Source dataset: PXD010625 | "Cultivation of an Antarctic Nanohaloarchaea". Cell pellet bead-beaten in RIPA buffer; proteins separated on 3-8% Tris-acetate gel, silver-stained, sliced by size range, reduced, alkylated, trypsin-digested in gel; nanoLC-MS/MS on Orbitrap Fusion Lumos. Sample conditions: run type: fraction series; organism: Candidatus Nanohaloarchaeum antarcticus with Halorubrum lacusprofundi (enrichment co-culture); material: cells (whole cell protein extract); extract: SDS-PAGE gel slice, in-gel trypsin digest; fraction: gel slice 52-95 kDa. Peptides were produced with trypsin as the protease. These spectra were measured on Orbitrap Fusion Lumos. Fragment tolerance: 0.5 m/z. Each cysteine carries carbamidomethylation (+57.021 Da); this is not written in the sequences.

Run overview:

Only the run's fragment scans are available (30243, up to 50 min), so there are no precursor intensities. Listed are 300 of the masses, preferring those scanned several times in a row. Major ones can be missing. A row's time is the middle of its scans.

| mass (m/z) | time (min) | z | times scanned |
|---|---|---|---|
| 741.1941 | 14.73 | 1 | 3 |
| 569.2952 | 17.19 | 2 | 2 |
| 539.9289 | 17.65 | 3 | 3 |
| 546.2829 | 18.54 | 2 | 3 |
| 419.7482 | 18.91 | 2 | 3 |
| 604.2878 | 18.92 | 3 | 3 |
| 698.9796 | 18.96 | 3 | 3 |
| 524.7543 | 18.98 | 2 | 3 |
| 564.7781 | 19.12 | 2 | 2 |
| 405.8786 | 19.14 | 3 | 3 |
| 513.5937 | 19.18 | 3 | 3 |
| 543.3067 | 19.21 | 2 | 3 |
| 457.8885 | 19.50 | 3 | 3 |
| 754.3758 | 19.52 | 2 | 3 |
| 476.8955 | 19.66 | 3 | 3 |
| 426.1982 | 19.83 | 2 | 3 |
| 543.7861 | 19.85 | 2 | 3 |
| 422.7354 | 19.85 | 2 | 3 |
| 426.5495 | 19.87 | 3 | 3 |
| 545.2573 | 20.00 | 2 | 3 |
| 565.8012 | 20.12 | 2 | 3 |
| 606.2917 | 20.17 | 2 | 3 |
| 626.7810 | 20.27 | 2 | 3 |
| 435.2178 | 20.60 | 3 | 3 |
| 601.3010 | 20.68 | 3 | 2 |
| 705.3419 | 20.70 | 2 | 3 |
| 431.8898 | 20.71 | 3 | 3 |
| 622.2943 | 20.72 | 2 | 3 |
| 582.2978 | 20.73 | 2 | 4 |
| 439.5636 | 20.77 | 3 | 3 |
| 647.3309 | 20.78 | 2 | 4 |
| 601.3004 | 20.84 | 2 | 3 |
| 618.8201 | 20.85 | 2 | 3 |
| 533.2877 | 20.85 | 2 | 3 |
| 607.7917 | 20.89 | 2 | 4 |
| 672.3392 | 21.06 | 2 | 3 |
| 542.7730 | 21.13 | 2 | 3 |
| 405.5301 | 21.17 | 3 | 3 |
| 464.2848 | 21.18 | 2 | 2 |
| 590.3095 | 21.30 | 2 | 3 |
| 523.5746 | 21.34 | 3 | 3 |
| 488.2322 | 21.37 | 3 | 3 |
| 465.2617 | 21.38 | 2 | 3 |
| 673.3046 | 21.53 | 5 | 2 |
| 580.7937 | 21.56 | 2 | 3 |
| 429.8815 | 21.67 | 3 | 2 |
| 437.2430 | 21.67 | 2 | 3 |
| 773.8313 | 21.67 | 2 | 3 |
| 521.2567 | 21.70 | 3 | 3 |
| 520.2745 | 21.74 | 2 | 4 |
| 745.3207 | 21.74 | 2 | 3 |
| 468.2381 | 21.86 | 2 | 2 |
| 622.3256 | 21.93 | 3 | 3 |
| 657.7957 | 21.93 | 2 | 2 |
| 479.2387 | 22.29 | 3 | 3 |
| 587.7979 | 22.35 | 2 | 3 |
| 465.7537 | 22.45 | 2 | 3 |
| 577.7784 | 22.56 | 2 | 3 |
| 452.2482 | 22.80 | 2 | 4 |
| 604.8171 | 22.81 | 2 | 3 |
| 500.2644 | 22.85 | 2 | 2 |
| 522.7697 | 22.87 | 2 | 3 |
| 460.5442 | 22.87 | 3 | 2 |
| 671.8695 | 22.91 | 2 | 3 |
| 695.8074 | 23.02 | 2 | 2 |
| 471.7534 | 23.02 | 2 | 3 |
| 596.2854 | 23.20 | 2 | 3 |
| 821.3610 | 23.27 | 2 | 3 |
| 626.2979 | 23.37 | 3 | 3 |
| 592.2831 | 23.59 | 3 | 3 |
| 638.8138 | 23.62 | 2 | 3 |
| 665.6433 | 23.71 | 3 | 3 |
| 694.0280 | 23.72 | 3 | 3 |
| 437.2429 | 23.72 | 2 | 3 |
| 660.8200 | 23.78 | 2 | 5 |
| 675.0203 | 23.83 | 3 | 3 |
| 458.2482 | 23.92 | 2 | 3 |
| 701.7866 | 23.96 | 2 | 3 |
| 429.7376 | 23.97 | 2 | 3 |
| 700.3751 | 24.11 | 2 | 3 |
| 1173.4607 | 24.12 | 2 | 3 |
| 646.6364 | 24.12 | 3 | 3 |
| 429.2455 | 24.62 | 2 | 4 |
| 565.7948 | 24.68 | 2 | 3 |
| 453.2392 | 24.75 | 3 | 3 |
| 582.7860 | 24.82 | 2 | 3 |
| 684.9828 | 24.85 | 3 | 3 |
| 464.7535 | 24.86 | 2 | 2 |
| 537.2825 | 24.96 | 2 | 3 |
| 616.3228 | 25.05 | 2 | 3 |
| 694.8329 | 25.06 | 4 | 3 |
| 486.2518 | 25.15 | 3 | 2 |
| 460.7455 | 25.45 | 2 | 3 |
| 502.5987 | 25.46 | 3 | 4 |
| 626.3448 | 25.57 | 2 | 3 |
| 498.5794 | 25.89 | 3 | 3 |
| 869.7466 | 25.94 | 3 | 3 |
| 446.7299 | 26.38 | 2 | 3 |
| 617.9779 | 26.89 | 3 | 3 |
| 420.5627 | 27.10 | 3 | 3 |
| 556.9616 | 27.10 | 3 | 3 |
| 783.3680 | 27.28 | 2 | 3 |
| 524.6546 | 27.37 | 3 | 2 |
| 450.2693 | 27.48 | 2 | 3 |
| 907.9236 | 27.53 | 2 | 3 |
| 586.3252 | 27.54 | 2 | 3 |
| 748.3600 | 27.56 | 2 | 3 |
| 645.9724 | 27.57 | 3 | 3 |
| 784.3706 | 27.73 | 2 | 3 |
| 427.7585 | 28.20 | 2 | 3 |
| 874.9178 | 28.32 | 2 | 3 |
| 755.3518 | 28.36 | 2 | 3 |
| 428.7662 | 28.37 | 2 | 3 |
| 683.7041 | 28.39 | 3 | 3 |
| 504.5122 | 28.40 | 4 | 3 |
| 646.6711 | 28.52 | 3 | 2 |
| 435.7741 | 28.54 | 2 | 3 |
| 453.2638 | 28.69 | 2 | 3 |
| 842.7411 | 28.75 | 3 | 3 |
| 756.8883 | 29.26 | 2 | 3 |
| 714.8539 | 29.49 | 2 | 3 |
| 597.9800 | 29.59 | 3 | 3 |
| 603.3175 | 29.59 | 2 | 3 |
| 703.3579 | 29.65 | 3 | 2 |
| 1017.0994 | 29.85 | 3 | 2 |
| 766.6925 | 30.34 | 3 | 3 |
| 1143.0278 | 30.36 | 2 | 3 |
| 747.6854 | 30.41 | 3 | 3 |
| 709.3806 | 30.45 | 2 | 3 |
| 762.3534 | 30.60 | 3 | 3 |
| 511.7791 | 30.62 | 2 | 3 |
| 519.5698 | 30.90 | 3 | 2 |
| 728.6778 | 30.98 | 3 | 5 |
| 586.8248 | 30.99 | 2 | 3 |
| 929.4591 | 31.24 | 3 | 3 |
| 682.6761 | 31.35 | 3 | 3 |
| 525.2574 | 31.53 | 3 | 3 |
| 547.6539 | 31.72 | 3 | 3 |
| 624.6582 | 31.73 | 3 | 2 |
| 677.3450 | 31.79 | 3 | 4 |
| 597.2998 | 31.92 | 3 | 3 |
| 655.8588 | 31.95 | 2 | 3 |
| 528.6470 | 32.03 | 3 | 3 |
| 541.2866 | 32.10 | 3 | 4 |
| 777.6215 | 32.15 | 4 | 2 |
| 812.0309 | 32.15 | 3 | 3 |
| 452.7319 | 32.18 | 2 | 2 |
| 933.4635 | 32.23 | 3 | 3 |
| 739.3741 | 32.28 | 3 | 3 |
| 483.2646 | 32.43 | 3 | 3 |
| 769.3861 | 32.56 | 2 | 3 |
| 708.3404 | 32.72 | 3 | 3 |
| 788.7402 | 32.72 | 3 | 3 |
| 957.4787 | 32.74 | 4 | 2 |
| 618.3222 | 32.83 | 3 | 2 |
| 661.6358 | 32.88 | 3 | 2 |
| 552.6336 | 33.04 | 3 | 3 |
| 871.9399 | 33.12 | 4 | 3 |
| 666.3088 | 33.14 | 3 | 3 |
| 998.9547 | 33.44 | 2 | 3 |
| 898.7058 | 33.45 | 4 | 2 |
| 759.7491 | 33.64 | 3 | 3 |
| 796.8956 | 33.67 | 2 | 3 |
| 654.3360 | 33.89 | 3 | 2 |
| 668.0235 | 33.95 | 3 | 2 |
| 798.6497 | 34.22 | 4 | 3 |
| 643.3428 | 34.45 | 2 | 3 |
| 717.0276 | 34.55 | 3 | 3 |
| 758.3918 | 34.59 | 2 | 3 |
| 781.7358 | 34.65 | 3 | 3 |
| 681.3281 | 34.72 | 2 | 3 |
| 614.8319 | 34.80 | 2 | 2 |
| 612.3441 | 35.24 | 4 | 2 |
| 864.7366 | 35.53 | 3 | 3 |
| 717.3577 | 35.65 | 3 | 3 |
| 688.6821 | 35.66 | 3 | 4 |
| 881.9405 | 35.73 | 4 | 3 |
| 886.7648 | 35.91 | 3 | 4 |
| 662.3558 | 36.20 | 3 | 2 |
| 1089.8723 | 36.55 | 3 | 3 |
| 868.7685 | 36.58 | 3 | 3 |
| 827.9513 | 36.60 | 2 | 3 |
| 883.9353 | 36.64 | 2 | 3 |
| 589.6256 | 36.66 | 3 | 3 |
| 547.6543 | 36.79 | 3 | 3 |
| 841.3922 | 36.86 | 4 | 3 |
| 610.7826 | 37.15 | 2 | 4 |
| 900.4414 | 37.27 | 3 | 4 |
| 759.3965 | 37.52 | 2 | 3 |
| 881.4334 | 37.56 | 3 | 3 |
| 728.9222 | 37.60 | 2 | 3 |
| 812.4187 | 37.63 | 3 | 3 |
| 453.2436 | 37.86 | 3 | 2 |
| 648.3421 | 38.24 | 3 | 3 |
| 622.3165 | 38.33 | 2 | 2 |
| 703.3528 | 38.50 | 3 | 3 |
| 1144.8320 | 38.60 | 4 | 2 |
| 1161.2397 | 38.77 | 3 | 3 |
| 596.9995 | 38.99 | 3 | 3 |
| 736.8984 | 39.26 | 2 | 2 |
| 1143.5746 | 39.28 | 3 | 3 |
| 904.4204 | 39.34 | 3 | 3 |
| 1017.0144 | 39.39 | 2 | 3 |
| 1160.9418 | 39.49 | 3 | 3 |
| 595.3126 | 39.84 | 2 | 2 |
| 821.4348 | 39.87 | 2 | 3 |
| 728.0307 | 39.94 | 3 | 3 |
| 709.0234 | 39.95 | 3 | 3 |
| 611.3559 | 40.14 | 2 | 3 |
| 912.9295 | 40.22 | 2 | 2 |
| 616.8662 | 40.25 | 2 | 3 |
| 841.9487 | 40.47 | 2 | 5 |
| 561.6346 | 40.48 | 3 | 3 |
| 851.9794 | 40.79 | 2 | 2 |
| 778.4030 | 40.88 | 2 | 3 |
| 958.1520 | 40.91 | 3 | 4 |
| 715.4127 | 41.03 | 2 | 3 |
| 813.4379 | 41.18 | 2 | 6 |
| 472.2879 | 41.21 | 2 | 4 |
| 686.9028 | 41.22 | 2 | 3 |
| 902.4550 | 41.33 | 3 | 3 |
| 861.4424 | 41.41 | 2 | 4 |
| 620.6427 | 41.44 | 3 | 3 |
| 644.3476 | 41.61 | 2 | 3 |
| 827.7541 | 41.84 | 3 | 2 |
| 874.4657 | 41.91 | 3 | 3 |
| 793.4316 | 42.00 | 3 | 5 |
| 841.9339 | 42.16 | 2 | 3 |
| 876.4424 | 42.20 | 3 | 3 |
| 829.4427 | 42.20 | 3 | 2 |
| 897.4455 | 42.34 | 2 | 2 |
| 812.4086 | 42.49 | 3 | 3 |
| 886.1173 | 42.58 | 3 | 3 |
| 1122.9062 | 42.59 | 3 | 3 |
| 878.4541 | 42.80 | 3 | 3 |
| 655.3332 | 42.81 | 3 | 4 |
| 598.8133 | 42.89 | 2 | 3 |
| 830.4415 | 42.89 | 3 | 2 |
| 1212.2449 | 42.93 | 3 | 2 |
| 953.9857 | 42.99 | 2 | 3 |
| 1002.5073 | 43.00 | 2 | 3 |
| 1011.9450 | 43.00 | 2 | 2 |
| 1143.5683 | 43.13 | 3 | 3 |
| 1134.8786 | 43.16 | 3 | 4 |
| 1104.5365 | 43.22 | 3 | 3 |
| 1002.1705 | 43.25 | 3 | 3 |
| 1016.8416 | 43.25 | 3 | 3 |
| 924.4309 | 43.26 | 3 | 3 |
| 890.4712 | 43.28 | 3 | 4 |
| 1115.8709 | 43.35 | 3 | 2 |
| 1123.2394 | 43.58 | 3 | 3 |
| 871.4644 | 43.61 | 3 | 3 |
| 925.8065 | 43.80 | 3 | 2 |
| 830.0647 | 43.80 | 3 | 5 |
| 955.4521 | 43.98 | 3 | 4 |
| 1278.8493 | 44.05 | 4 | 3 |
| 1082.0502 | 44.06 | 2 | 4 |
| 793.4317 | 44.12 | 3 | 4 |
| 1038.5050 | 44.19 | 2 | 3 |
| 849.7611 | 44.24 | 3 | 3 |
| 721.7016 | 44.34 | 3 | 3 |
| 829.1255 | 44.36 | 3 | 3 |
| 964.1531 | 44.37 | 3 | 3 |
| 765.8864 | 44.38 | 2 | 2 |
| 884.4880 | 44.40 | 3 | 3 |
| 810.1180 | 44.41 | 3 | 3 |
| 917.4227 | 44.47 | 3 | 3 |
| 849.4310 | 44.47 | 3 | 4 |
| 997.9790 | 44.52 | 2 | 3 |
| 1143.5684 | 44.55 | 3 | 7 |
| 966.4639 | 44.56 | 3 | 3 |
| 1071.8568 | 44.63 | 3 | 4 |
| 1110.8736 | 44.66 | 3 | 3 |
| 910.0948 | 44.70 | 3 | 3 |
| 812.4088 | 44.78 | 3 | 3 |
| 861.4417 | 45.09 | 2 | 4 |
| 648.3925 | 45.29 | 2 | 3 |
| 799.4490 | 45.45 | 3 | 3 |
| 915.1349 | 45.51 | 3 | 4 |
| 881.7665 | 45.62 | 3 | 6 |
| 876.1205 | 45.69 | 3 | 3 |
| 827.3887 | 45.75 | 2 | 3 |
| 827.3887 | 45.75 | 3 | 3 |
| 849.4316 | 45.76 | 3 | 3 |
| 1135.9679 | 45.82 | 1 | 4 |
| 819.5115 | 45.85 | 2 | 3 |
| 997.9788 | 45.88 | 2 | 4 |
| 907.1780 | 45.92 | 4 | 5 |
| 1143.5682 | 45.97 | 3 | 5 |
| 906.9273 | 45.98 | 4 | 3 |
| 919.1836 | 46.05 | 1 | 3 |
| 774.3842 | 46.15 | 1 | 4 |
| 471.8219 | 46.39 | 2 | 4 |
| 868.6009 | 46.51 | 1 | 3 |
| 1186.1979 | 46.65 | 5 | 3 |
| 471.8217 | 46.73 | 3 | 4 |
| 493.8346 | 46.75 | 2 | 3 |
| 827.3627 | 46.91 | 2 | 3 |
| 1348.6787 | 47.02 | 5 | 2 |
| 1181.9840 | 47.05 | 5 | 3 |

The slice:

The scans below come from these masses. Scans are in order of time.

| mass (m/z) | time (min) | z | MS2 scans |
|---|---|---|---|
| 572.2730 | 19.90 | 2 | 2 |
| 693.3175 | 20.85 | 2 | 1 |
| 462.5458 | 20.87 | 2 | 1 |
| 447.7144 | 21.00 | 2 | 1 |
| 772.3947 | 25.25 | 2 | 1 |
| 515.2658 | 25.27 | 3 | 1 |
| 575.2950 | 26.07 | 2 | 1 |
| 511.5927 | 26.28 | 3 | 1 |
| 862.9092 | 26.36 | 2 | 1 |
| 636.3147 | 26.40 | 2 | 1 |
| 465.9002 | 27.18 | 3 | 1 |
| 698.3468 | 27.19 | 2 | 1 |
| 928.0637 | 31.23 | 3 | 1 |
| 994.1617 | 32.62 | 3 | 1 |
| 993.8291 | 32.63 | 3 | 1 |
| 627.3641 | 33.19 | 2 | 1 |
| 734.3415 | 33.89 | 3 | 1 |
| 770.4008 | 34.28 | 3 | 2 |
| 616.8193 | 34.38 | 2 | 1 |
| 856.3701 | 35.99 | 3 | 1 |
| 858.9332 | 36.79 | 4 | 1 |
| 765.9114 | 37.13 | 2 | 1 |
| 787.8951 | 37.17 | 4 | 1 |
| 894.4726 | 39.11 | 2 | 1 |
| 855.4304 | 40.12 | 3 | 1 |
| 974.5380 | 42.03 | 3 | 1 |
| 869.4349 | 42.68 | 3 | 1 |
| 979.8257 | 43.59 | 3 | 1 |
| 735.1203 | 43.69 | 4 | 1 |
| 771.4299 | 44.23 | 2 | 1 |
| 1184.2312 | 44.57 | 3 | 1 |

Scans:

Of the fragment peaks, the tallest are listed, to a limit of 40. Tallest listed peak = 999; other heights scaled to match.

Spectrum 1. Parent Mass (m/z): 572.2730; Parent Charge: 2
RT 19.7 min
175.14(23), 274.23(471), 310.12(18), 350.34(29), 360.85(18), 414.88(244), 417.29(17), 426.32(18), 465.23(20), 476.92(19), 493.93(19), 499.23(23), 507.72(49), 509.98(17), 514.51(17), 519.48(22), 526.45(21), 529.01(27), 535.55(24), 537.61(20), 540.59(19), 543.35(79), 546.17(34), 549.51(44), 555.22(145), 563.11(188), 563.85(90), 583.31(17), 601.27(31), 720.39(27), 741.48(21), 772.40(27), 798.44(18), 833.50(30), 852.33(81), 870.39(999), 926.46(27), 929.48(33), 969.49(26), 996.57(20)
Assignment: EADERPGDVR
P(correct): 95%
Peaks accounted for:
y1: 175.14
y2: 274.23
y5: 543.35
y6²⁺: 350.34
y7²⁺: 414.88
y9²⁺: 507.72
b5: 601.27
b8: 870.39
b9: 969.49
y8-NH3: 926.46
b5-H2O: 583.31
b8-H2O: 852.33
p-H2O²⁺: 563.11

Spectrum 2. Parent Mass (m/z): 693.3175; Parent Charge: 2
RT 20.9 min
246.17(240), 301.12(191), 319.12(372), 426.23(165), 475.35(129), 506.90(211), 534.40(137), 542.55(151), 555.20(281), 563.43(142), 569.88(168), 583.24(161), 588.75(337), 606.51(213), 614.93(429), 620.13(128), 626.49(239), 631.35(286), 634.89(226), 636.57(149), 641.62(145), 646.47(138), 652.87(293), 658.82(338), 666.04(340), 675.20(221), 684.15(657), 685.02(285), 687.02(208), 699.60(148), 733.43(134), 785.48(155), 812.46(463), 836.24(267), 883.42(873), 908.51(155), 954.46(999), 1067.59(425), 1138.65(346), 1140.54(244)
Assignment: CSALAAQEHGDAR
P(correct): 99%
Peaks accounted for:
y2: 246.17
y5: 555.20
y7: 812.46
y8: 883.42
y9: 954.46
y10: 1067.59
y10²⁺: 534.40
y11: 1138.65
y11²⁺: 569.88
b3: 319.12
b11: 1140.54
b12²⁺: 606.51
b3-H2O: 301.12
a5: 475.35

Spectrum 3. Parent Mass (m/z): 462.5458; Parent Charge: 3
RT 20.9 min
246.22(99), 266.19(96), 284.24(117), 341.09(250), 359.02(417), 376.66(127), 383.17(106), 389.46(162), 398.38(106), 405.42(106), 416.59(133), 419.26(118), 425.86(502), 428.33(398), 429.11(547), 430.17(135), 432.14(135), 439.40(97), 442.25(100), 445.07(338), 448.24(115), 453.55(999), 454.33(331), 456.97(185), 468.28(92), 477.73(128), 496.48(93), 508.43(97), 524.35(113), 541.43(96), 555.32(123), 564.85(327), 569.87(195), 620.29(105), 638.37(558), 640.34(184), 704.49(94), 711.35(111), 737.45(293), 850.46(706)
Same neutral mass as scan 2, in a different charge state and at about the same time. Recurring here: that scan's y2, y5 and y11²⁺.
Assignment: CSALAAQEHGDAR
P(correct): 90%
Peaks accounted for:
y2: 246.22
y5: 555.32
y8²⁺: 442.25
y9²⁺: 477.73
y11²⁺: 569.87
b4: 432.14
b8²⁺: 416.59

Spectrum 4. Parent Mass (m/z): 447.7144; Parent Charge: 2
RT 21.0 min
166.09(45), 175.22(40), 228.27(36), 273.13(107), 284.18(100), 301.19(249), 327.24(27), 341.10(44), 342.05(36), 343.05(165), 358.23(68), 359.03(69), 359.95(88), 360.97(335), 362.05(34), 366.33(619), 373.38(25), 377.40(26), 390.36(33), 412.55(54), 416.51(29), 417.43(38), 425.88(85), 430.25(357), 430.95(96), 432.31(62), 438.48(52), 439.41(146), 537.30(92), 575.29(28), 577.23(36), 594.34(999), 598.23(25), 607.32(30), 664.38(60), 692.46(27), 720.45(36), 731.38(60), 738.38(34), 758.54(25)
Assignment: YHGFQSR
P(correct): 98%
Peaks accounted for:
y1: 175.22
y3: 390.36
y4: 537.30
y5: 594.34
y6: 731.38
y6²⁺: 366.33
b2: 301.19
b3: 358.23
b6: 720.45
b6²⁺: 360.97
y5-NH3: 577.23
b2-NH3: 284.18
a2: 273.13

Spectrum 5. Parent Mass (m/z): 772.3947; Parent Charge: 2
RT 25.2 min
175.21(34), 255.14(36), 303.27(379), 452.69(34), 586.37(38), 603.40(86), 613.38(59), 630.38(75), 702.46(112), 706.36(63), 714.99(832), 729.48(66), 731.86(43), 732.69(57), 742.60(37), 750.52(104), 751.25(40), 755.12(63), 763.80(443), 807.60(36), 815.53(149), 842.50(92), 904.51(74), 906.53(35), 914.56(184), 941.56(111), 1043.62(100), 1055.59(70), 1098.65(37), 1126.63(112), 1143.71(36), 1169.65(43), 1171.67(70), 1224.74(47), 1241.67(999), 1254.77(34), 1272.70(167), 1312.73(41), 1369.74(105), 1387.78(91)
Assignment: DRTQEVIVNADAGR
P(correct): 99%
Peaks accounted for:
y1: 175.21
y3: 303.27
y6: 603.40
y7: 702.46
y8: 815.53
y9: 914.56
y10: 1043.62
y11: 1171.67
y12: 1272.70
y13²⁺: 714.99
b5: 630.38
b6: 729.48
b7: 842.50
b8: 941.56
b9: 1055.59
b10: 1126.63
b11: 1241.67
b12: 1312.73
b13: 1369.74
y12-H2O: 1254.77
b2-NH3: 255.14
b5-NH3: 613.38
b11-NH3: 1224.74
a10: 1098.65
p-H2O²⁺: 763.80

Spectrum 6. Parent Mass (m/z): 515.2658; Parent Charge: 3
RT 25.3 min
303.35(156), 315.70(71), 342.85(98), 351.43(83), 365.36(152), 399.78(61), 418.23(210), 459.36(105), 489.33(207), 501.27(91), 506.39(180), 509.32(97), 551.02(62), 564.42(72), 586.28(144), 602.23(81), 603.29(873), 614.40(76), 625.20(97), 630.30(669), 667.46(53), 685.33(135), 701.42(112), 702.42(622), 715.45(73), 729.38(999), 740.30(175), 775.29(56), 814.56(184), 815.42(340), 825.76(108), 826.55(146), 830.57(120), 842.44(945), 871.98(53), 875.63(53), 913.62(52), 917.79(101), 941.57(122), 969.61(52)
Same neutral mass as scan 5, in a different charge state and at about the same time. Recurring here: scan 5's b5, b6, b7, b8, y6, y7 and y8.
Assignment: DRTQEVIVNADAGR
P(correct): 99%
Peaks accounted for:
y4: 418.23
y5: 489.33
y6: 603.29
y7: 702.42
y8: 815.42
b4: 501.27
b5: 630.30
b5²⁺: 315.70
b6: 729.38
b6²⁺: 365.36
b7: 842.44
b8: 941.57
y7-H2O²⁺: 342.85
a6: 701.42
y11²⁺ or y6-NH3: 586.28
b13²⁺ or y7-NH3: 685.33
p-H2O³⁺: 509.32

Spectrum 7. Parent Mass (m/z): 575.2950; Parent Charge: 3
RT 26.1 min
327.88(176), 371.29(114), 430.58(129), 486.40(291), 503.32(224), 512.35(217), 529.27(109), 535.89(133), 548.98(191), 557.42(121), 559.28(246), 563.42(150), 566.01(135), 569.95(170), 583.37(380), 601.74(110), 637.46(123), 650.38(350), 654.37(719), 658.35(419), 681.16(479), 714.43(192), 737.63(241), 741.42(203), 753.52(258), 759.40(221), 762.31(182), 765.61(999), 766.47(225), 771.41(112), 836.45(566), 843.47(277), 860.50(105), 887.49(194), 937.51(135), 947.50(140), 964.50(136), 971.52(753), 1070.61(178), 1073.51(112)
Assignment: SLERLDEQVAAAHER
P(correct): 99%
Peaks accounted for:
y4: 512.35
y5: 583.37
y6: 654.37
y6²⁺: 327.88
y10²⁺: 563.42
y13²⁺: 762.31
b6: 714.43
b7: 843.47
b8: 971.52
b9: 1070.61
b9²⁺: 535.89
b4 or b8²⁺: 486.40
y7 or y13-H2O²⁺: 753.52

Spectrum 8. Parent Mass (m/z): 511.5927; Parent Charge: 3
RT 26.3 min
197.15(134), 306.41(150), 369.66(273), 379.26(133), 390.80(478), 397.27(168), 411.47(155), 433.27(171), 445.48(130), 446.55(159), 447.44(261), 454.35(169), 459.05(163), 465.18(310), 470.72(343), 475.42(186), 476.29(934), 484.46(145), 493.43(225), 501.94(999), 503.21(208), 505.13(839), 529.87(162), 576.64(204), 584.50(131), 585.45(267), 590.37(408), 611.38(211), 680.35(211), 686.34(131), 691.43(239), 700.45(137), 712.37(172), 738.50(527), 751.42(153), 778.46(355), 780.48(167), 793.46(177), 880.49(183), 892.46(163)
Assignment: no confident match

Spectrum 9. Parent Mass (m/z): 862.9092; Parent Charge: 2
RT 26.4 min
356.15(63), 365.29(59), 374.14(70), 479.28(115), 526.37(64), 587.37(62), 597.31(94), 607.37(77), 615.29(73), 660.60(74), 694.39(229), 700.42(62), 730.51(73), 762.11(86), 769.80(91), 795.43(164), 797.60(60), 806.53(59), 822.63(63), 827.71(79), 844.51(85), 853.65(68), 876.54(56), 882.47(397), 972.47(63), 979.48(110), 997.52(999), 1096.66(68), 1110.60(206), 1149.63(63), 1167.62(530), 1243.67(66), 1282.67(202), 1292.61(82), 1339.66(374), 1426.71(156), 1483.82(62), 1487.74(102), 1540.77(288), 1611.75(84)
Assignment: IAGGSGDGIDSTSQNFAK
P(correct): 99%
Peaks accounted for:
y3: 365.29
y4: 479.28
y5: 607.37
y6: 694.39
y7: 795.43
y8: 882.47
y9: 997.52
y10: 1110.60
y11: 1167.62
y12: 1282.67
y13: 1339.66
y14: 1426.71
y15: 1483.82
y16: 1540.77
y17: 1611.75
y17²⁺: 806.53
b8: 615.29
y9-H2O: 979.48
y11-H2O: 1149.63
y16-H2O²⁺: 762.11
y17-H2O²⁺: 797.60
b8-H2O: 597.31
a8: 587.37
a9: 700.42

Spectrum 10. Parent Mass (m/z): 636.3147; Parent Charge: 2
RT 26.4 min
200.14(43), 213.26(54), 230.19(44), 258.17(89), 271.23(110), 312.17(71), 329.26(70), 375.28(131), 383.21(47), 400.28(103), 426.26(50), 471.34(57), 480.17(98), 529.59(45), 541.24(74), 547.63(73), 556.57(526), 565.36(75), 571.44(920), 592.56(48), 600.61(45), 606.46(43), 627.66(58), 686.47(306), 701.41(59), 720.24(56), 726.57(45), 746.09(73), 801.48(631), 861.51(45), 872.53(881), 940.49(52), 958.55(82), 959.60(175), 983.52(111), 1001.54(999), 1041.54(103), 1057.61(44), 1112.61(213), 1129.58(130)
Assignment: AAQEADDPVSLR
P(correct): 99%
Peaks accounted for:
y3: 375.28
y5: 571.44
y6: 686.47
y7: 801.48
y8: 872.53
y9: 1001.54
y10: 1129.58
y10²⁺: 565.36
b3: 271.23
b4: 400.28
b5: 471.34
b7: 701.41
y9-H2O: 983.52
y10-NH3: 1112.61
y10-H2O²⁺: 556.57
b4-NH3: 383.21

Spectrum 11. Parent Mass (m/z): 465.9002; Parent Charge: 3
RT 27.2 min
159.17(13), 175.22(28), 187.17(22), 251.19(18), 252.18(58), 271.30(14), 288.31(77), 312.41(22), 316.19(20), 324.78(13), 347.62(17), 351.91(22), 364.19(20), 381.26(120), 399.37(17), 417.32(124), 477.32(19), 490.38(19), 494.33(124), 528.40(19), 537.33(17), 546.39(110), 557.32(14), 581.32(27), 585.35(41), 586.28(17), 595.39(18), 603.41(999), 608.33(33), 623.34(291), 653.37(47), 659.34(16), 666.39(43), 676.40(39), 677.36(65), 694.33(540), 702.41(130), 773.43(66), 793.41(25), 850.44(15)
Assignment: NHEIEAVGEELR
P(correct): 99%
Peaks accounted for:
y1: 175.22
y2: 288.31
y3: 417.32
y4: 546.39
y5: 603.41
y6: 702.41
y6²⁺: 351.91
y7: 773.43
b2: 252.18
b3: 381.26
b4: 494.33
b5: 623.34
b5²⁺: 312.41
b6: 694.33
b7: 793.41
b8: 850.44
y5-H2O: 585.35
b6-H2O: 676.40
b6-NH3: 677.36
y5-H2O isotope: 586.28

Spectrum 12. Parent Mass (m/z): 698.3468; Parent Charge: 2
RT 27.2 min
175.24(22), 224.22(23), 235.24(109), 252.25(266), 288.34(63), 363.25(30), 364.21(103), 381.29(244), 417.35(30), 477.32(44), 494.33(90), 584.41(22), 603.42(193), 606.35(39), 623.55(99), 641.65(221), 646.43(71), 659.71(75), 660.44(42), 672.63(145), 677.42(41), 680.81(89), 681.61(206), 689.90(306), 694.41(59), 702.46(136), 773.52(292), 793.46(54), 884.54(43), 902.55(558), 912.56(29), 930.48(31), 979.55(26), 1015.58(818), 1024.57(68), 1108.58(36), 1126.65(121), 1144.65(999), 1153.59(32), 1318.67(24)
The same neutral mass as scan 11, in a different charge state and at about the same time. Shared peaks include scan 11's b6, b7, y1, y2, y3, y5, y6 and y7.
Assignment: NHEIEAVGEELR
P(correct): 99%
Peaks accounted for:
y1: 175.24
y2: 288.34
y3: 417.35
y5: 603.42
y6: 702.46
y7: 773.52
y8: 902.55
y9: 1015.58
y10: 1144.65
y11²⁺: 641.65
b2: 252.25
b3: 381.29
b4: 494.33
b5: 623.55
b6: 694.41
b7: 793.46
b9: 979.55
b10: 1108.58
y8-H2O: 884.54
y10-H2O: 1126.65
b2-NH3: 235.24
b3-H2O: 363.25
b3-NH3: 364.21
b4-NH3: 477.32
b5-NH3: 606.35
b6-NH3: 677.42
a2: 224.22

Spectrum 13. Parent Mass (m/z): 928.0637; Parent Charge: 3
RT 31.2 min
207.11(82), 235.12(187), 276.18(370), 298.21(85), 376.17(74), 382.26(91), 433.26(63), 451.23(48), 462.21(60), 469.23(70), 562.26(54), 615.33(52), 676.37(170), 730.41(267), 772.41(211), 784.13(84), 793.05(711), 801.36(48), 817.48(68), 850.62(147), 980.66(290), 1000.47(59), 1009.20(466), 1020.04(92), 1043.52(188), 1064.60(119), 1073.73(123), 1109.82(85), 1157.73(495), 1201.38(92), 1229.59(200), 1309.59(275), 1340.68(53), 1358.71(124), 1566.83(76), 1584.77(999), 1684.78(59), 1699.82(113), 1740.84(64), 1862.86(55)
Assignment: YAFSPAEGPYDPEEADDHDTIADTR
P(correct): 99%
Peaks accounted for:
y2: 276.18
y4: 462.21
y6: 676.37
y9: 1043.52
y11: 1229.59
y11²⁺: 615.33
y12: 1358.71
y14: 1584.77
y14²⁺: 793.05
y15: 1699.82
y15²⁺: 850.62
y16: 1862.86
y17²⁺: 980.66
y18²⁺: 1009.20
y19²⁺: 1073.73
y21²⁺: 1157.73
y21³⁺: 772.41
y22²⁺: 1201.38
y22³⁺: 801.36
b2: 235.12
b3: 382.26
b4: 469.23
y12-H2O: 1340.68
y14-H2O: 1566.83
y14-H2O²⁺: 784.13
y19-H2O²⁺: 1064.60
b4-H2O: 451.23
a2: 207.11

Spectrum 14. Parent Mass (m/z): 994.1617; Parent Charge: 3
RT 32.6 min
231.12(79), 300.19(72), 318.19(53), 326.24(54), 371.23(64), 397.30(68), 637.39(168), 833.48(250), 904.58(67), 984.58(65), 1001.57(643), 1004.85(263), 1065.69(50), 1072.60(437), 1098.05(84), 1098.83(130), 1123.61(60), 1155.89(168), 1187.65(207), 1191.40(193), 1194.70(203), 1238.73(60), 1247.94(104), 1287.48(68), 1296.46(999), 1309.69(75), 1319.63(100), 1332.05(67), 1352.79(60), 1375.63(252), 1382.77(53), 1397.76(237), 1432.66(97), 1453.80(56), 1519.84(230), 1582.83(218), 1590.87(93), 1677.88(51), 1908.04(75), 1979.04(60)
Assignment: TESAPLADADGRVVAEPIDAPAPVPSYDR as its M+1 isotope
P(correct): 99%
Peaks accounted for:
y5: 637.39
y7: 833.48
y8: 904.58
y9: 1001.57
y10: 1072.60
y11: 1187.65
y13: 1397.76
y19²⁺: 1004.85
y21²⁺: 1098.05
y22²⁺: 1155.89
y23²⁺: 1191.40
y24²⁺: 1247.94
y25²⁺: 1296.46
y26²⁺: 1332.05
y27²⁺: 1375.63
b2: 231.12
b3: 318.19
b14: 1382.77
b15: 1453.80
b16: 1582.83
b19: 1908.04
b20: 1979.04
y9-NH3: 984.58
y24-H2O²⁺: 1238.73
b3-H2O: 300.19
b4-H2O: 371.23

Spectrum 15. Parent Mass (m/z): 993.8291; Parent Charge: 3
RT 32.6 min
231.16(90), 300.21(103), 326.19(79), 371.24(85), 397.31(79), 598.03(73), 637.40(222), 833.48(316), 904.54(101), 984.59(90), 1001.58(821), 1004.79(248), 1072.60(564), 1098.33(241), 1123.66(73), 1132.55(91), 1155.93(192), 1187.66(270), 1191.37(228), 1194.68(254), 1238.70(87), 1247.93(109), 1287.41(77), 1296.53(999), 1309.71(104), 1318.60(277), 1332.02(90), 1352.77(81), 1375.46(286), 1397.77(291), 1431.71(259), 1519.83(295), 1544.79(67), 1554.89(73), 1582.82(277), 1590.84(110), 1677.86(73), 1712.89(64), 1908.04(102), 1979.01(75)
Assignment: TESAPLADADGRVVAEPIDAPAPVPSYDR
P(correct): 99%
Peaks accounted for:
y5: 637.40
y7: 833.48
y8: 904.54
y9: 1001.58
y10: 1072.60
y11: 1187.66
y13: 1397.77
y21²⁺: 1098.33
y22²⁺: 1155.93
y23²⁺: 1191.37
y24²⁺: 1247.93
y25²⁺: 1296.53
y26²⁺: 1332.02
y27²⁺: 1375.46
b2: 231.16
b16: 1582.82
b19: 1908.04
b20: 1979.01
y9-NH3: 984.59
y24-H2O²⁺: 1238.70
y25-H2O²⁺: 1287.41
b3-H2O: 300.21
b4-H2O: 371.24
a16: 1554.89

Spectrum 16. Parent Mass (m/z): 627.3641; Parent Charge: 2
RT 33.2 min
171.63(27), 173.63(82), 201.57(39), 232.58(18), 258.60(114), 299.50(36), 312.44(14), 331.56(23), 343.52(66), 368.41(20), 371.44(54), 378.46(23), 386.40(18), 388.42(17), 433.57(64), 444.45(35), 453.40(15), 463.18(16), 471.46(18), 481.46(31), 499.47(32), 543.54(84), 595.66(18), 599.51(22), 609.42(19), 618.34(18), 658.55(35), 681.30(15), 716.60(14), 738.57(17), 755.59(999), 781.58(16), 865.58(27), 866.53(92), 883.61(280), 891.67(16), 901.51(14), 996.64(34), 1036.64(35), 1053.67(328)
Assignment: SIGLQPDVIVGR
P(correct): 99%
Peaks accounted for:
y3: 331.56
y4: 444.45
y5: 543.54
y6: 658.55
y7: 755.59
y7²⁺: 378.46
y8: 883.61
y9: 996.64
y10: 1053.67
b3: 258.60
b4: 371.44
b5: 499.47
y8-H2O: 865.58
y8-NH3: 866.53
y8-H2O²⁺: 433.57
y10-NH3: 1036.64
b5-H2O: 481.46
a4: 343.52

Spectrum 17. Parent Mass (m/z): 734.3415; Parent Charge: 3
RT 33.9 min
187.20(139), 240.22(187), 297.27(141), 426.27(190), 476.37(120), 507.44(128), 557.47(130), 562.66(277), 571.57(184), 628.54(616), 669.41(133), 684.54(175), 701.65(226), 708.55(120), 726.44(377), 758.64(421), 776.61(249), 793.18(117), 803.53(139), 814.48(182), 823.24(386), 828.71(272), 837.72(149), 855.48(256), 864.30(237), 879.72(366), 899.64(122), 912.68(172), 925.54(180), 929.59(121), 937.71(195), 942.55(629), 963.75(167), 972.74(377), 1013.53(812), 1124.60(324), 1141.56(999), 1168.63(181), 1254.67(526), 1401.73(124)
Assignment: EQGELENFIQASEGHDIER
P(correct): 99%
Peaks accounted for:
y5: 669.41
y6: 726.44
y7: 855.48
y8: 942.55
y9: 1013.53
y9²⁺: 507.44
y10: 1141.56
y10²⁺: 571.57
y11: 1254.67
y12: 1401.73
y12²⁺: 701.65
y13²⁺: 758.64
y14²⁺: 823.24
y15²⁺: 879.72
y17²⁺: 972.74
b5: 557.47
y8-NH3: 925.54
y10-NH3: 1124.60
y17-H2O²⁺: 963.75
b2-H2O: 240.22
b3-H2O: 297.27
b4-H2O: 426.27

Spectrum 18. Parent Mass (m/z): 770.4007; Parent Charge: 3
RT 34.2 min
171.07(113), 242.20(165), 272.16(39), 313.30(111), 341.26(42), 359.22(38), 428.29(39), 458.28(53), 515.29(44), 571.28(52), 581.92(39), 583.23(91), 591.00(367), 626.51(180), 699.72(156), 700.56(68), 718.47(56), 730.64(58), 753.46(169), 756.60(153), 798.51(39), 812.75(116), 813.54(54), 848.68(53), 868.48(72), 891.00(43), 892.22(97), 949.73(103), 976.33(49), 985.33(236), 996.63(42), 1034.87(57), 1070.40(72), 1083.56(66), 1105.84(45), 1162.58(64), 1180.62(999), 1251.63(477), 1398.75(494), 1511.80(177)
Assignment: VAAVADSALLFAPSQDGISHSPR
P(correct): 99%
Peaks accounted for:
y2: 272.16
y3: 359.22
y5: 583.23
y7: 753.46
y8: 868.48
y9: 996.63
y10: 1083.56
y11: 1180.62
y11²⁺: 591.00
y12: 1251.63
y12²⁺: 626.51
y13: 1398.75
y13²⁺: 699.72
y14: 1511.80
y14²⁺: 756.60
y15²⁺: 812.75
y16²⁺: 848.68
y17²⁺: 892.22
y18²⁺: 949.73
y19²⁺: 985.33
y20²⁺: 1034.87
y21²⁺: 1070.40
y22²⁺: 1105.84
b2: 171.07
b3: 242.20
b9: 798.51
y11-H2O: 1162.58
y11-H2O²⁺: 581.92
a4: 313.30

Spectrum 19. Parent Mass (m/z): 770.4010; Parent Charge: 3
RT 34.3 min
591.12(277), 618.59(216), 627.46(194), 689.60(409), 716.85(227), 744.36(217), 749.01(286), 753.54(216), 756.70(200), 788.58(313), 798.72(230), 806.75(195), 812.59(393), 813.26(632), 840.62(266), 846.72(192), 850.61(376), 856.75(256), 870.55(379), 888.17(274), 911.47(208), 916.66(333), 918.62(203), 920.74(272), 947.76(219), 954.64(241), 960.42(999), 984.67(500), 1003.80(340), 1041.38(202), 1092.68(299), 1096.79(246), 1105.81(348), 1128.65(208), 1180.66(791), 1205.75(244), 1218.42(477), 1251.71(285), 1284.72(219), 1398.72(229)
Same precursor as scan 18 and at about the same time. Recurring here: that scan's y7, y11, y11²⁺, y12, y13, y14²⁺ and y22²⁺.
Assignment: VAAVADSALLFAPSQDGISHSPR
P(correct): 90%
Peaks accounted for:
y7: 753.54
y11: 1180.66
y11²⁺: 591.12
y12: 1251.71
y13: 1398.72
y14²⁺: 756.70
y15²⁺: 813.26
y22²⁺: 1105.81
b10: 911.47
y22-H2O²⁺: 1096.79
b17-H2O²⁺ or b9: 798.72

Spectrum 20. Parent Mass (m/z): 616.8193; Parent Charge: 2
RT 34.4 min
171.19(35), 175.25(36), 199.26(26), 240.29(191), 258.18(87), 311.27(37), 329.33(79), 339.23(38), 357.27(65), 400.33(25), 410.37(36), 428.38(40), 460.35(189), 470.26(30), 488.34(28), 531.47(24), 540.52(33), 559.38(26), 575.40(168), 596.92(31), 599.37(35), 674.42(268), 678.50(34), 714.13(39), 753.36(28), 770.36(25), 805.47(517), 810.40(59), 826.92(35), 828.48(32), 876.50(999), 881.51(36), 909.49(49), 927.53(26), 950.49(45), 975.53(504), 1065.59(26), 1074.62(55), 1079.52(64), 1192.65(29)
Assignment: ASVVAMVDGLDR
P(correct): 99%
Peaks accounted for:
y1: 175.25
y4: 460.35
y5: 575.40
y6: 674.42
y7: 805.47
y8: 876.50
y9: 975.53
y9²⁺: 488.34
y10: 1074.62
b3: 258.18
b4: 357.27
b5: 428.38
b6: 559.38
b3-H2O: 240.29
b4-H2O: 339.23
b5-H2O: 410.37
a4: 329.33
a5: 400.33
a6: 531.47

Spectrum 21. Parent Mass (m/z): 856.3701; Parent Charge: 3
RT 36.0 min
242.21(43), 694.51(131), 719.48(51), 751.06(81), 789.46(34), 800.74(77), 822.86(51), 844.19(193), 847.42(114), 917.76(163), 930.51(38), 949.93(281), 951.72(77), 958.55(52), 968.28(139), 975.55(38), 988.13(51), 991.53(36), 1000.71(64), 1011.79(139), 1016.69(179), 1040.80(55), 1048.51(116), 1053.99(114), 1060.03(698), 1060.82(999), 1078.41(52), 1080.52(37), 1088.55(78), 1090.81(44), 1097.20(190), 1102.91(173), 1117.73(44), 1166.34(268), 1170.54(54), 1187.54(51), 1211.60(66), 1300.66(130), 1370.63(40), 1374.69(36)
Assignment: AYCEADIADALYYGSDGNTGDGIR
P(correct): 90%
Peaks accounted for:
y8: 789.46
y10: 991.53
y11: 1048.51
y12: 1211.60
y13: 1374.69
b10: 1080.52
b18²⁺: 975.55
b21-H2O²⁺: 1102.91

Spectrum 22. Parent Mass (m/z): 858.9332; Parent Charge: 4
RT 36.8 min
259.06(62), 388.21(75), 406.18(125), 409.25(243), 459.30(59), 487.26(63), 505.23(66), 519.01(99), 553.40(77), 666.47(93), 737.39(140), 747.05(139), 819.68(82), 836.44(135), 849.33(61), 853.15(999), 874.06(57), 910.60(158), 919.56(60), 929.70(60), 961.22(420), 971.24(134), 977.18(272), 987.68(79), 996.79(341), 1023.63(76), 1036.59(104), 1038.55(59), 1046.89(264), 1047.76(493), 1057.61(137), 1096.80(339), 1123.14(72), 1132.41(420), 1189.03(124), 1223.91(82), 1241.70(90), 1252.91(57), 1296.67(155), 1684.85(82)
Assignment: EEFVPAAGQGAIAVTATDPDVIEDVRSAVDHPR
P(correct): 99%
Peaks accounted for:
y3: 409.25
y9: 1036.59
y9²⁺: 519.01
y13²⁺: 747.05
y15²⁺: 853.15
y16²⁺: 910.60
y17²⁺: 961.22
y18²⁺: 996.79
y19²⁺: 1046.89
y20²⁺: 1096.80
y21²⁺: 1132.41
y22²⁺: 1189.03
y23²⁺: 1223.91
y24²⁺: 1252.91
y29³⁺: 977.18
b2: 259.06
b3: 406.18
b4: 505.23
b11: 1057.61
b13: 1241.70
y8-H2O: 919.56
y18-H2O²⁺: 987.68
y21-H2O²⁺: 1123.14
b3-H2O: 388.21
b4-H2O: 487.26

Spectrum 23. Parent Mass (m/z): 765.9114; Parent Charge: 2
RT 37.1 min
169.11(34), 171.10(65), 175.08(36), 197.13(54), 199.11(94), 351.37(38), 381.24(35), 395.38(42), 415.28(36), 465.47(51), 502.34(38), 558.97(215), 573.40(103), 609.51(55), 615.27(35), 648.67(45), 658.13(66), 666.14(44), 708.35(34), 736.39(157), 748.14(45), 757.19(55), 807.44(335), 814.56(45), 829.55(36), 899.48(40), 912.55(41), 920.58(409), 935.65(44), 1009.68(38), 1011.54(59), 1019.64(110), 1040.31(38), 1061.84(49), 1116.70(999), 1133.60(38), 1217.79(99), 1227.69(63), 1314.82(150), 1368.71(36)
Assignment: DTPTPVIAYAIVDR
P(correct): 99%
Peaks accounted for:
y1: 175.08
y4: 502.34
y5: 573.40
y6: 736.39
y7: 807.44
y8: 920.58
y9: 1019.64
y10: 1116.70
y10²⁺: 558.97
y11: 1217.79
y11²⁺: 609.51
y12: 1314.82
y12²⁺: 658.13
b4: 415.28
y7-H2O²⁺: 395.38
b2-H2O: 199.11
b10-H2O: 1011.54
p-H2O²⁺: 757.19

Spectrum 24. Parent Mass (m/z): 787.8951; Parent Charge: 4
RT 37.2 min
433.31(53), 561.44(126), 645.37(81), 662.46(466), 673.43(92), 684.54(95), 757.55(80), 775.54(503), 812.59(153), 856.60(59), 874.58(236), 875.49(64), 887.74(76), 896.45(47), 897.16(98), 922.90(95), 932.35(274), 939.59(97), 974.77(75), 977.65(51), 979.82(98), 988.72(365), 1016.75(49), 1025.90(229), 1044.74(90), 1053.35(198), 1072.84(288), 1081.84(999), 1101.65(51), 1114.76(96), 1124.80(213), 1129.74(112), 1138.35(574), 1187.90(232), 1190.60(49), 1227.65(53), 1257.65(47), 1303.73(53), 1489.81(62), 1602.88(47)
Assignment: no peptide assigned

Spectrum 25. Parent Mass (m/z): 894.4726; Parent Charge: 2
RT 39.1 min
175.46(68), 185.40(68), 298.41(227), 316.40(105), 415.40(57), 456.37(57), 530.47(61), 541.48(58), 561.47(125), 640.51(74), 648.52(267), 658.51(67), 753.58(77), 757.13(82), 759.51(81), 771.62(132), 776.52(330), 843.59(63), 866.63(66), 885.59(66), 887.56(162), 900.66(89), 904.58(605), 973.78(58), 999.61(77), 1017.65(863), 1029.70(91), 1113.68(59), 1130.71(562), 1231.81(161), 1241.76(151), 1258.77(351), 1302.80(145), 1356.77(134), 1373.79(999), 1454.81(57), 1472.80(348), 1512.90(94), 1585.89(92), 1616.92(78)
Assignment: TTLVDQLLQQSGTLDR
P(correct): 90%
Peaks accounted for:
y5: 561.47
y6: 648.52
y7: 776.52
y8: 904.58
y9: 1017.65
y10: 1130.71
y11: 1258.77
y12: 1373.79
y13: 1472.80
y14: 1585.89
b3: 316.40
b4: 415.40
b5: 530.47
b6: 658.51
b7: 771.62
y7-NH3: 759.51
y8-NH3: 887.56
y9-H2O: 999.61
y10-NH3: 1113.68
y11-NH3: 1241.76
y12-NH3: 1356.77
y13-H2O: 1454.81
b2-H2O: 185.40
b3-H2O: 298.41
b6-H2O: 640.51
b7-H2O: 753.58
b8-H2O: 866.63
p-H2O²⁺: 885.59

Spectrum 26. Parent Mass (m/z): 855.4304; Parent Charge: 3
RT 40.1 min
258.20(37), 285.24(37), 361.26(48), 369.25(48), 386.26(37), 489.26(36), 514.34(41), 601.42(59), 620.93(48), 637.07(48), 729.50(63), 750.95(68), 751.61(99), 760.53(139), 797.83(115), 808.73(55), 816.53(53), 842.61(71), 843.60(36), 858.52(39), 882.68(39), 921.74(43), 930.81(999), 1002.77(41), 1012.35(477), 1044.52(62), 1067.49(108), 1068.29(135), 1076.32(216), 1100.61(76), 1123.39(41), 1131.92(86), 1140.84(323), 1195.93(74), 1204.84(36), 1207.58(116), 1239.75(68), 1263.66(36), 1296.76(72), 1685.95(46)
Assignment: GVQEQYPFDVEAVRADFPILDR
P(correct): 99%
Peaks accounted for:
y6: 760.53
y10²⁺: 601.42
y11²⁺: 637.07
y13²⁺: 750.95
y14²⁺: 808.73
y16²⁺: 930.81
y16³⁺: 620.93
y17²⁺: 1012.35
y18²⁺: 1076.32
y19²⁺: 1140.84
y20²⁺: 1204.84
b3: 285.24
y7-NH3: 858.52
a5: 514.34
y20-H2O³⁺ or y20-NH3³⁺: 797.83
y18-NH3²⁺ or y18-H2O²⁺: 1067.49
y19-H2O²⁺ or y19-NH3²⁺: 1131.92

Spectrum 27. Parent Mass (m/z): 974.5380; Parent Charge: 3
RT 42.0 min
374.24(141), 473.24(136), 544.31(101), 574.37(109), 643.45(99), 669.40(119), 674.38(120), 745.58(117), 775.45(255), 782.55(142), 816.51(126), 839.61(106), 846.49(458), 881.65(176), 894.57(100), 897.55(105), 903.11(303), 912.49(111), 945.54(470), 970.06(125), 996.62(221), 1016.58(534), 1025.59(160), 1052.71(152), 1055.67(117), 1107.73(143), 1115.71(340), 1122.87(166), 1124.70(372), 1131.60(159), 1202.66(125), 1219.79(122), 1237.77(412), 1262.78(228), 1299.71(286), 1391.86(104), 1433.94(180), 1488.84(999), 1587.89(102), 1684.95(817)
Assignment: LVQKEALVDAGIPVPEFVAVATAEGLER
P(correct): 99%
Peaks accounted for:
y6: 674.38
y7: 775.45
y8: 846.49
y9: 945.54
y9²⁺: 473.24
y10: 1016.58
y11: 1115.71
y12: 1262.78
y13: 1391.86
y14: 1488.84
y15: 1587.89
y16: 1684.95
b6: 669.40
b7: 782.55
b8: 881.65
b9: 996.62
b12: 1237.77
b14: 1433.94
b11-NH3: 1107.73
b12-H2O: 1219.79
b11 or b22²⁺: 1124.70

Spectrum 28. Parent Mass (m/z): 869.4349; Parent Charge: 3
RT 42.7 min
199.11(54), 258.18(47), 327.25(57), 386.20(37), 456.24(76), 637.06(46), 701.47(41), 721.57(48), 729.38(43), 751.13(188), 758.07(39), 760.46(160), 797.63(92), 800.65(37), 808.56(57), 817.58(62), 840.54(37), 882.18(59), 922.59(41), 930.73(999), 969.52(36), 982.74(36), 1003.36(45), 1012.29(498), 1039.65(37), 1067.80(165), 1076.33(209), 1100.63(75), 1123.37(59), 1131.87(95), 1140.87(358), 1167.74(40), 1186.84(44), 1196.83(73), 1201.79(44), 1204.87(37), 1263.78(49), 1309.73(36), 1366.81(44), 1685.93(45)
Relative to scan 26, this peptide measures about 42.01 Da heavier. The peaks in common include scan 26's y11²⁺, y13²⁺, y14²⁺, y16²⁺, y17²⁺, y18²⁺, y19²⁺ and y20²⁺. Moved by the same mass: scan 26's b3 to 327.25.
Assignment: [Acetyl]-GVQEQYPFDVEAVRADFPILDR
P(correct): 99%
Peaks accounted for:
y6: 760.46
y10: 1201.79
y11²⁺: 637.06
y12²⁺: 701.47
y13²⁺: 751.13
y14²⁺: 808.56
y15²⁺: 882.18
y16²⁺: 930.73
y17²⁺: 1012.29
y18²⁺: 1076.33
y19²⁺: 1140.87
y20²⁺: 1204.87
b2: 199.11
b3: 327.25
b4: 456.24
y3-NH3: 386.20
y19-H2O²⁺: 1131.87
y20-H2O³⁺: 797.63
b6-H2O: 729.38

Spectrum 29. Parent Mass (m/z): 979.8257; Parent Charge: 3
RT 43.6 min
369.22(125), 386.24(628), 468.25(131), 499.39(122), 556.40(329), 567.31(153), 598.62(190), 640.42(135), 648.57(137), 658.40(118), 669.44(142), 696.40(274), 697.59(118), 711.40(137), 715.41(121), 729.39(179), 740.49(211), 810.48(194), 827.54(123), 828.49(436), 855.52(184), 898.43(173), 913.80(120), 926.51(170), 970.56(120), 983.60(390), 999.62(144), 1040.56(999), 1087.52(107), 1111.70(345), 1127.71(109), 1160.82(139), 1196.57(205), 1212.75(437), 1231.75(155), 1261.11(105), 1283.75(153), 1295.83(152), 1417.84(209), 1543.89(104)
Assignment: LAADDATAVPAEAVVEMATAGGADALGLPGGR
P(correct): 99%
Peaks accounted for:
y4: 386.24
y5: 499.39
y6: 556.40
y7: 669.44
y8: 740.49
y9: 855.52
y10: 926.51
y11: 983.60
y12: 1040.56
y13: 1111.70
y14: 1212.75
y15: 1283.75
y17: 1543.89
b7: 658.40
b8: 729.39
b9: 828.49
b13: 1196.57
b14: 1295.83
b14²⁺: 648.57
b19²⁺: 913.80
y4-NH3: 369.22
b5-H2O: 468.25
b7-H2O: 640.42
b8-H2O: 711.40
b9-H2O: 810.48

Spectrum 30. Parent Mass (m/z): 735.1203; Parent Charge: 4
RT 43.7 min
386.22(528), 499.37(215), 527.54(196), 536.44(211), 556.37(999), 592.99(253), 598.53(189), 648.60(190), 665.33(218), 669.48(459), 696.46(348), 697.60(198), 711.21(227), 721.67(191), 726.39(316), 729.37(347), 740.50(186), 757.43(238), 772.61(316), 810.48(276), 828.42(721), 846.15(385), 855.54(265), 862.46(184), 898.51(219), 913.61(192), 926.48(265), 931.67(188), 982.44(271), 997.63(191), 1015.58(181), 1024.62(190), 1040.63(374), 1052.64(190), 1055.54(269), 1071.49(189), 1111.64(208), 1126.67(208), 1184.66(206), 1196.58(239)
The same neutral mass as scan 29, at another charge and at about the same time. Recurring here: scan 29's y5, y6, y7, y8, y9, y10, y12 and y13.
Assignment: LAADDATAVPAEAVVEMATAGGADALGLPGGR
P(correct): 90%
Peaks accounted for:
y4: 386.22
y5: 499.37
y6: 556.37
y7: 669.48
y8: 740.50
y9: 855.54
y10: 926.48
y12: 1040.63
y13: 1111.64
y17²⁺: 772.61
y23²⁺: 1055.54
b8: 729.37
b9: 828.42
b13: 1196.58
y19-H2O²⁺: 862.46
b9-H2O: 810.48
b22-H2O²⁺: 997.63

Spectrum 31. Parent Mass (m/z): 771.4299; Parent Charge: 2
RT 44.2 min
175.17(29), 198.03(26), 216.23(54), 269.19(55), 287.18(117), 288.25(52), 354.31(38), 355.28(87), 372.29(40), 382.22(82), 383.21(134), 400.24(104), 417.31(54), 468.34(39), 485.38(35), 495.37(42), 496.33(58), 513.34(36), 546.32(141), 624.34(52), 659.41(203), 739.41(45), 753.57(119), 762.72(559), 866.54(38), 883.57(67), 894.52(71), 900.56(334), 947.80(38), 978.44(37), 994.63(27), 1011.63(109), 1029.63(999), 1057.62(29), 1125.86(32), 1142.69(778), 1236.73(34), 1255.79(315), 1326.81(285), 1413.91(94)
Assignment: QSALIEQLIEELR
P(correct): 99%
Peaks accounted for:
y1: 175.17
y2: 288.25
y3: 417.31
y4: 546.32
y5: 659.41
y7: 900.56
y8: 1029.63
y9: 1142.69
y10: 1255.79
y11: 1326.81
y12: 1413.91
b2: 216.23
b3: 287.18
b4: 400.24
b5: 513.34
y8-H2O: 1011.63
b2-H2O: 198.03
b3-H2O: 269.19
b4-H2O: 382.22
b4-NH3: 383.21
b5-H2O: 495.37
b5-NH3: 496.33
b6-H2O: 624.34
b7-NH3: 753.57
b8-NH3: 866.54
b11-H2O: 1236.73
a4: 372.29
a5: 485.38
p-H2O²⁺: 762.72

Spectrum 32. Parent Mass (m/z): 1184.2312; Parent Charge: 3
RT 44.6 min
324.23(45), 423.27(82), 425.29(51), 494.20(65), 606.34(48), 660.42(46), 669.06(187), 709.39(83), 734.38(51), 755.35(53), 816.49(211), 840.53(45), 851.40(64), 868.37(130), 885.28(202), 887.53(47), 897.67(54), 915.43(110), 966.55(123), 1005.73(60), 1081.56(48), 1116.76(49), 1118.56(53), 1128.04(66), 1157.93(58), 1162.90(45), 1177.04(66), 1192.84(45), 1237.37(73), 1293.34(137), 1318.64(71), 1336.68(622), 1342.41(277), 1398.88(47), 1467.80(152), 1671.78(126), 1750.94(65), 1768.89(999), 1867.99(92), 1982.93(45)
Assignment: FCDAFNIPILTFEDVPGFMPGTDQEHNGIIR
P(correct): 99%
Peaks accounted for:
y6: 709.39
y8: 966.55
y9: 1081.56
y12: 1336.68
y12²⁺: 669.06
y13: 1467.80
y13²⁺: 734.38
y15: 1671.78
y16: 1768.89
y16²⁺: 885.28
y17: 1867.99
y18: 1982.93
y22²⁺: 1237.37
y24²⁺: 1342.41
y25²⁺: 1398.88
b3: 423.27
b4: 494.20
b6: 755.35
b7: 868.37
b23²⁺: 1293.34
y12-H2O: 1318.64
y16-H2O: 1750.94
b7-NH3: 851.40

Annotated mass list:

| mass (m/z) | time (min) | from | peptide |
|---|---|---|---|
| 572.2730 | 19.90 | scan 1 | EADERPGDVR |
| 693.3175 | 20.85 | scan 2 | CSALAAQEHGDAR |
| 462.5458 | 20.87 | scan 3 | CSALAAQEHGDAR |
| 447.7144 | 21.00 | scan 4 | YHGFQSR |
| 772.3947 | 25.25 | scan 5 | DRTQEVIVNADAGR |
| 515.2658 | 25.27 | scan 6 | DRTQEVIVNADAGR |
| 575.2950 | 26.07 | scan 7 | SLERLDEQVAAAHER |
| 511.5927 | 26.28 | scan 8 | unlabelled |
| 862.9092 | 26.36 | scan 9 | IAGGSGDGIDSTSQNFAK |
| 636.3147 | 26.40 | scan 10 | AAQEADDPVSLR |
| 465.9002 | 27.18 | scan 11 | NHEIEAVGEELR |
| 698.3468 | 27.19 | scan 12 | NHEIEAVGEELR |
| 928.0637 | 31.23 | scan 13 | YAFSPAEGPYDPEEADDHDTIADTR |
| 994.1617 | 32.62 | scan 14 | TESAPLADADGRVVAEPIDAPAPVPSYDR as its M+1 isotope |
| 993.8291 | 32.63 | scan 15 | TESAPLADADGRVVAEPIDAPAPVPSYDR |
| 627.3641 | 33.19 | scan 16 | SIGLQPDVIVGR |
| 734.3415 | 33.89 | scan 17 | EQGELENFIQASEGHDIER |
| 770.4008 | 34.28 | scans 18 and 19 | VAAVADSALLFAPSQDGISHSPR |
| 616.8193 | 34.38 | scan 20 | ASVVAMVDGLDR |
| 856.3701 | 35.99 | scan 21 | AYCEADIADALYYGSDGNTGDGIR |
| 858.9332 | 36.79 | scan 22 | EEFVPAAGQGAIAVTATDPDVIEDVRSAVDHPR |
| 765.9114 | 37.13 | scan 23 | DTPTPVIAYAIVDR |
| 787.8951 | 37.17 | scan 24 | unlabelled |
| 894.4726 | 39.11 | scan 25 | TTLVDQLLQQSGTLDR |
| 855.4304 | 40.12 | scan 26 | GVQEQYPFDVEAVRADFPILDR |
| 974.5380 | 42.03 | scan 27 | LVQKEALVDAGIPVPEFVAVATAEGLER |
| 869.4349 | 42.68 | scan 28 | [Acetyl]-GVQEQYPFDVEAVRADFPILDR |
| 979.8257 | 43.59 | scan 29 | LAADDATAVPAEAVVEMATAGGADALGLPGGR |
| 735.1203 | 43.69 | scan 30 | LAADDATAVPAEAVVEMATAGGADALGLPGGR |
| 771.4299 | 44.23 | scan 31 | QSALIEQLIEELR |
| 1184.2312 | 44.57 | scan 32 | FCDAFNIPILTFEDVPGFMPGTDQEHNGIIR |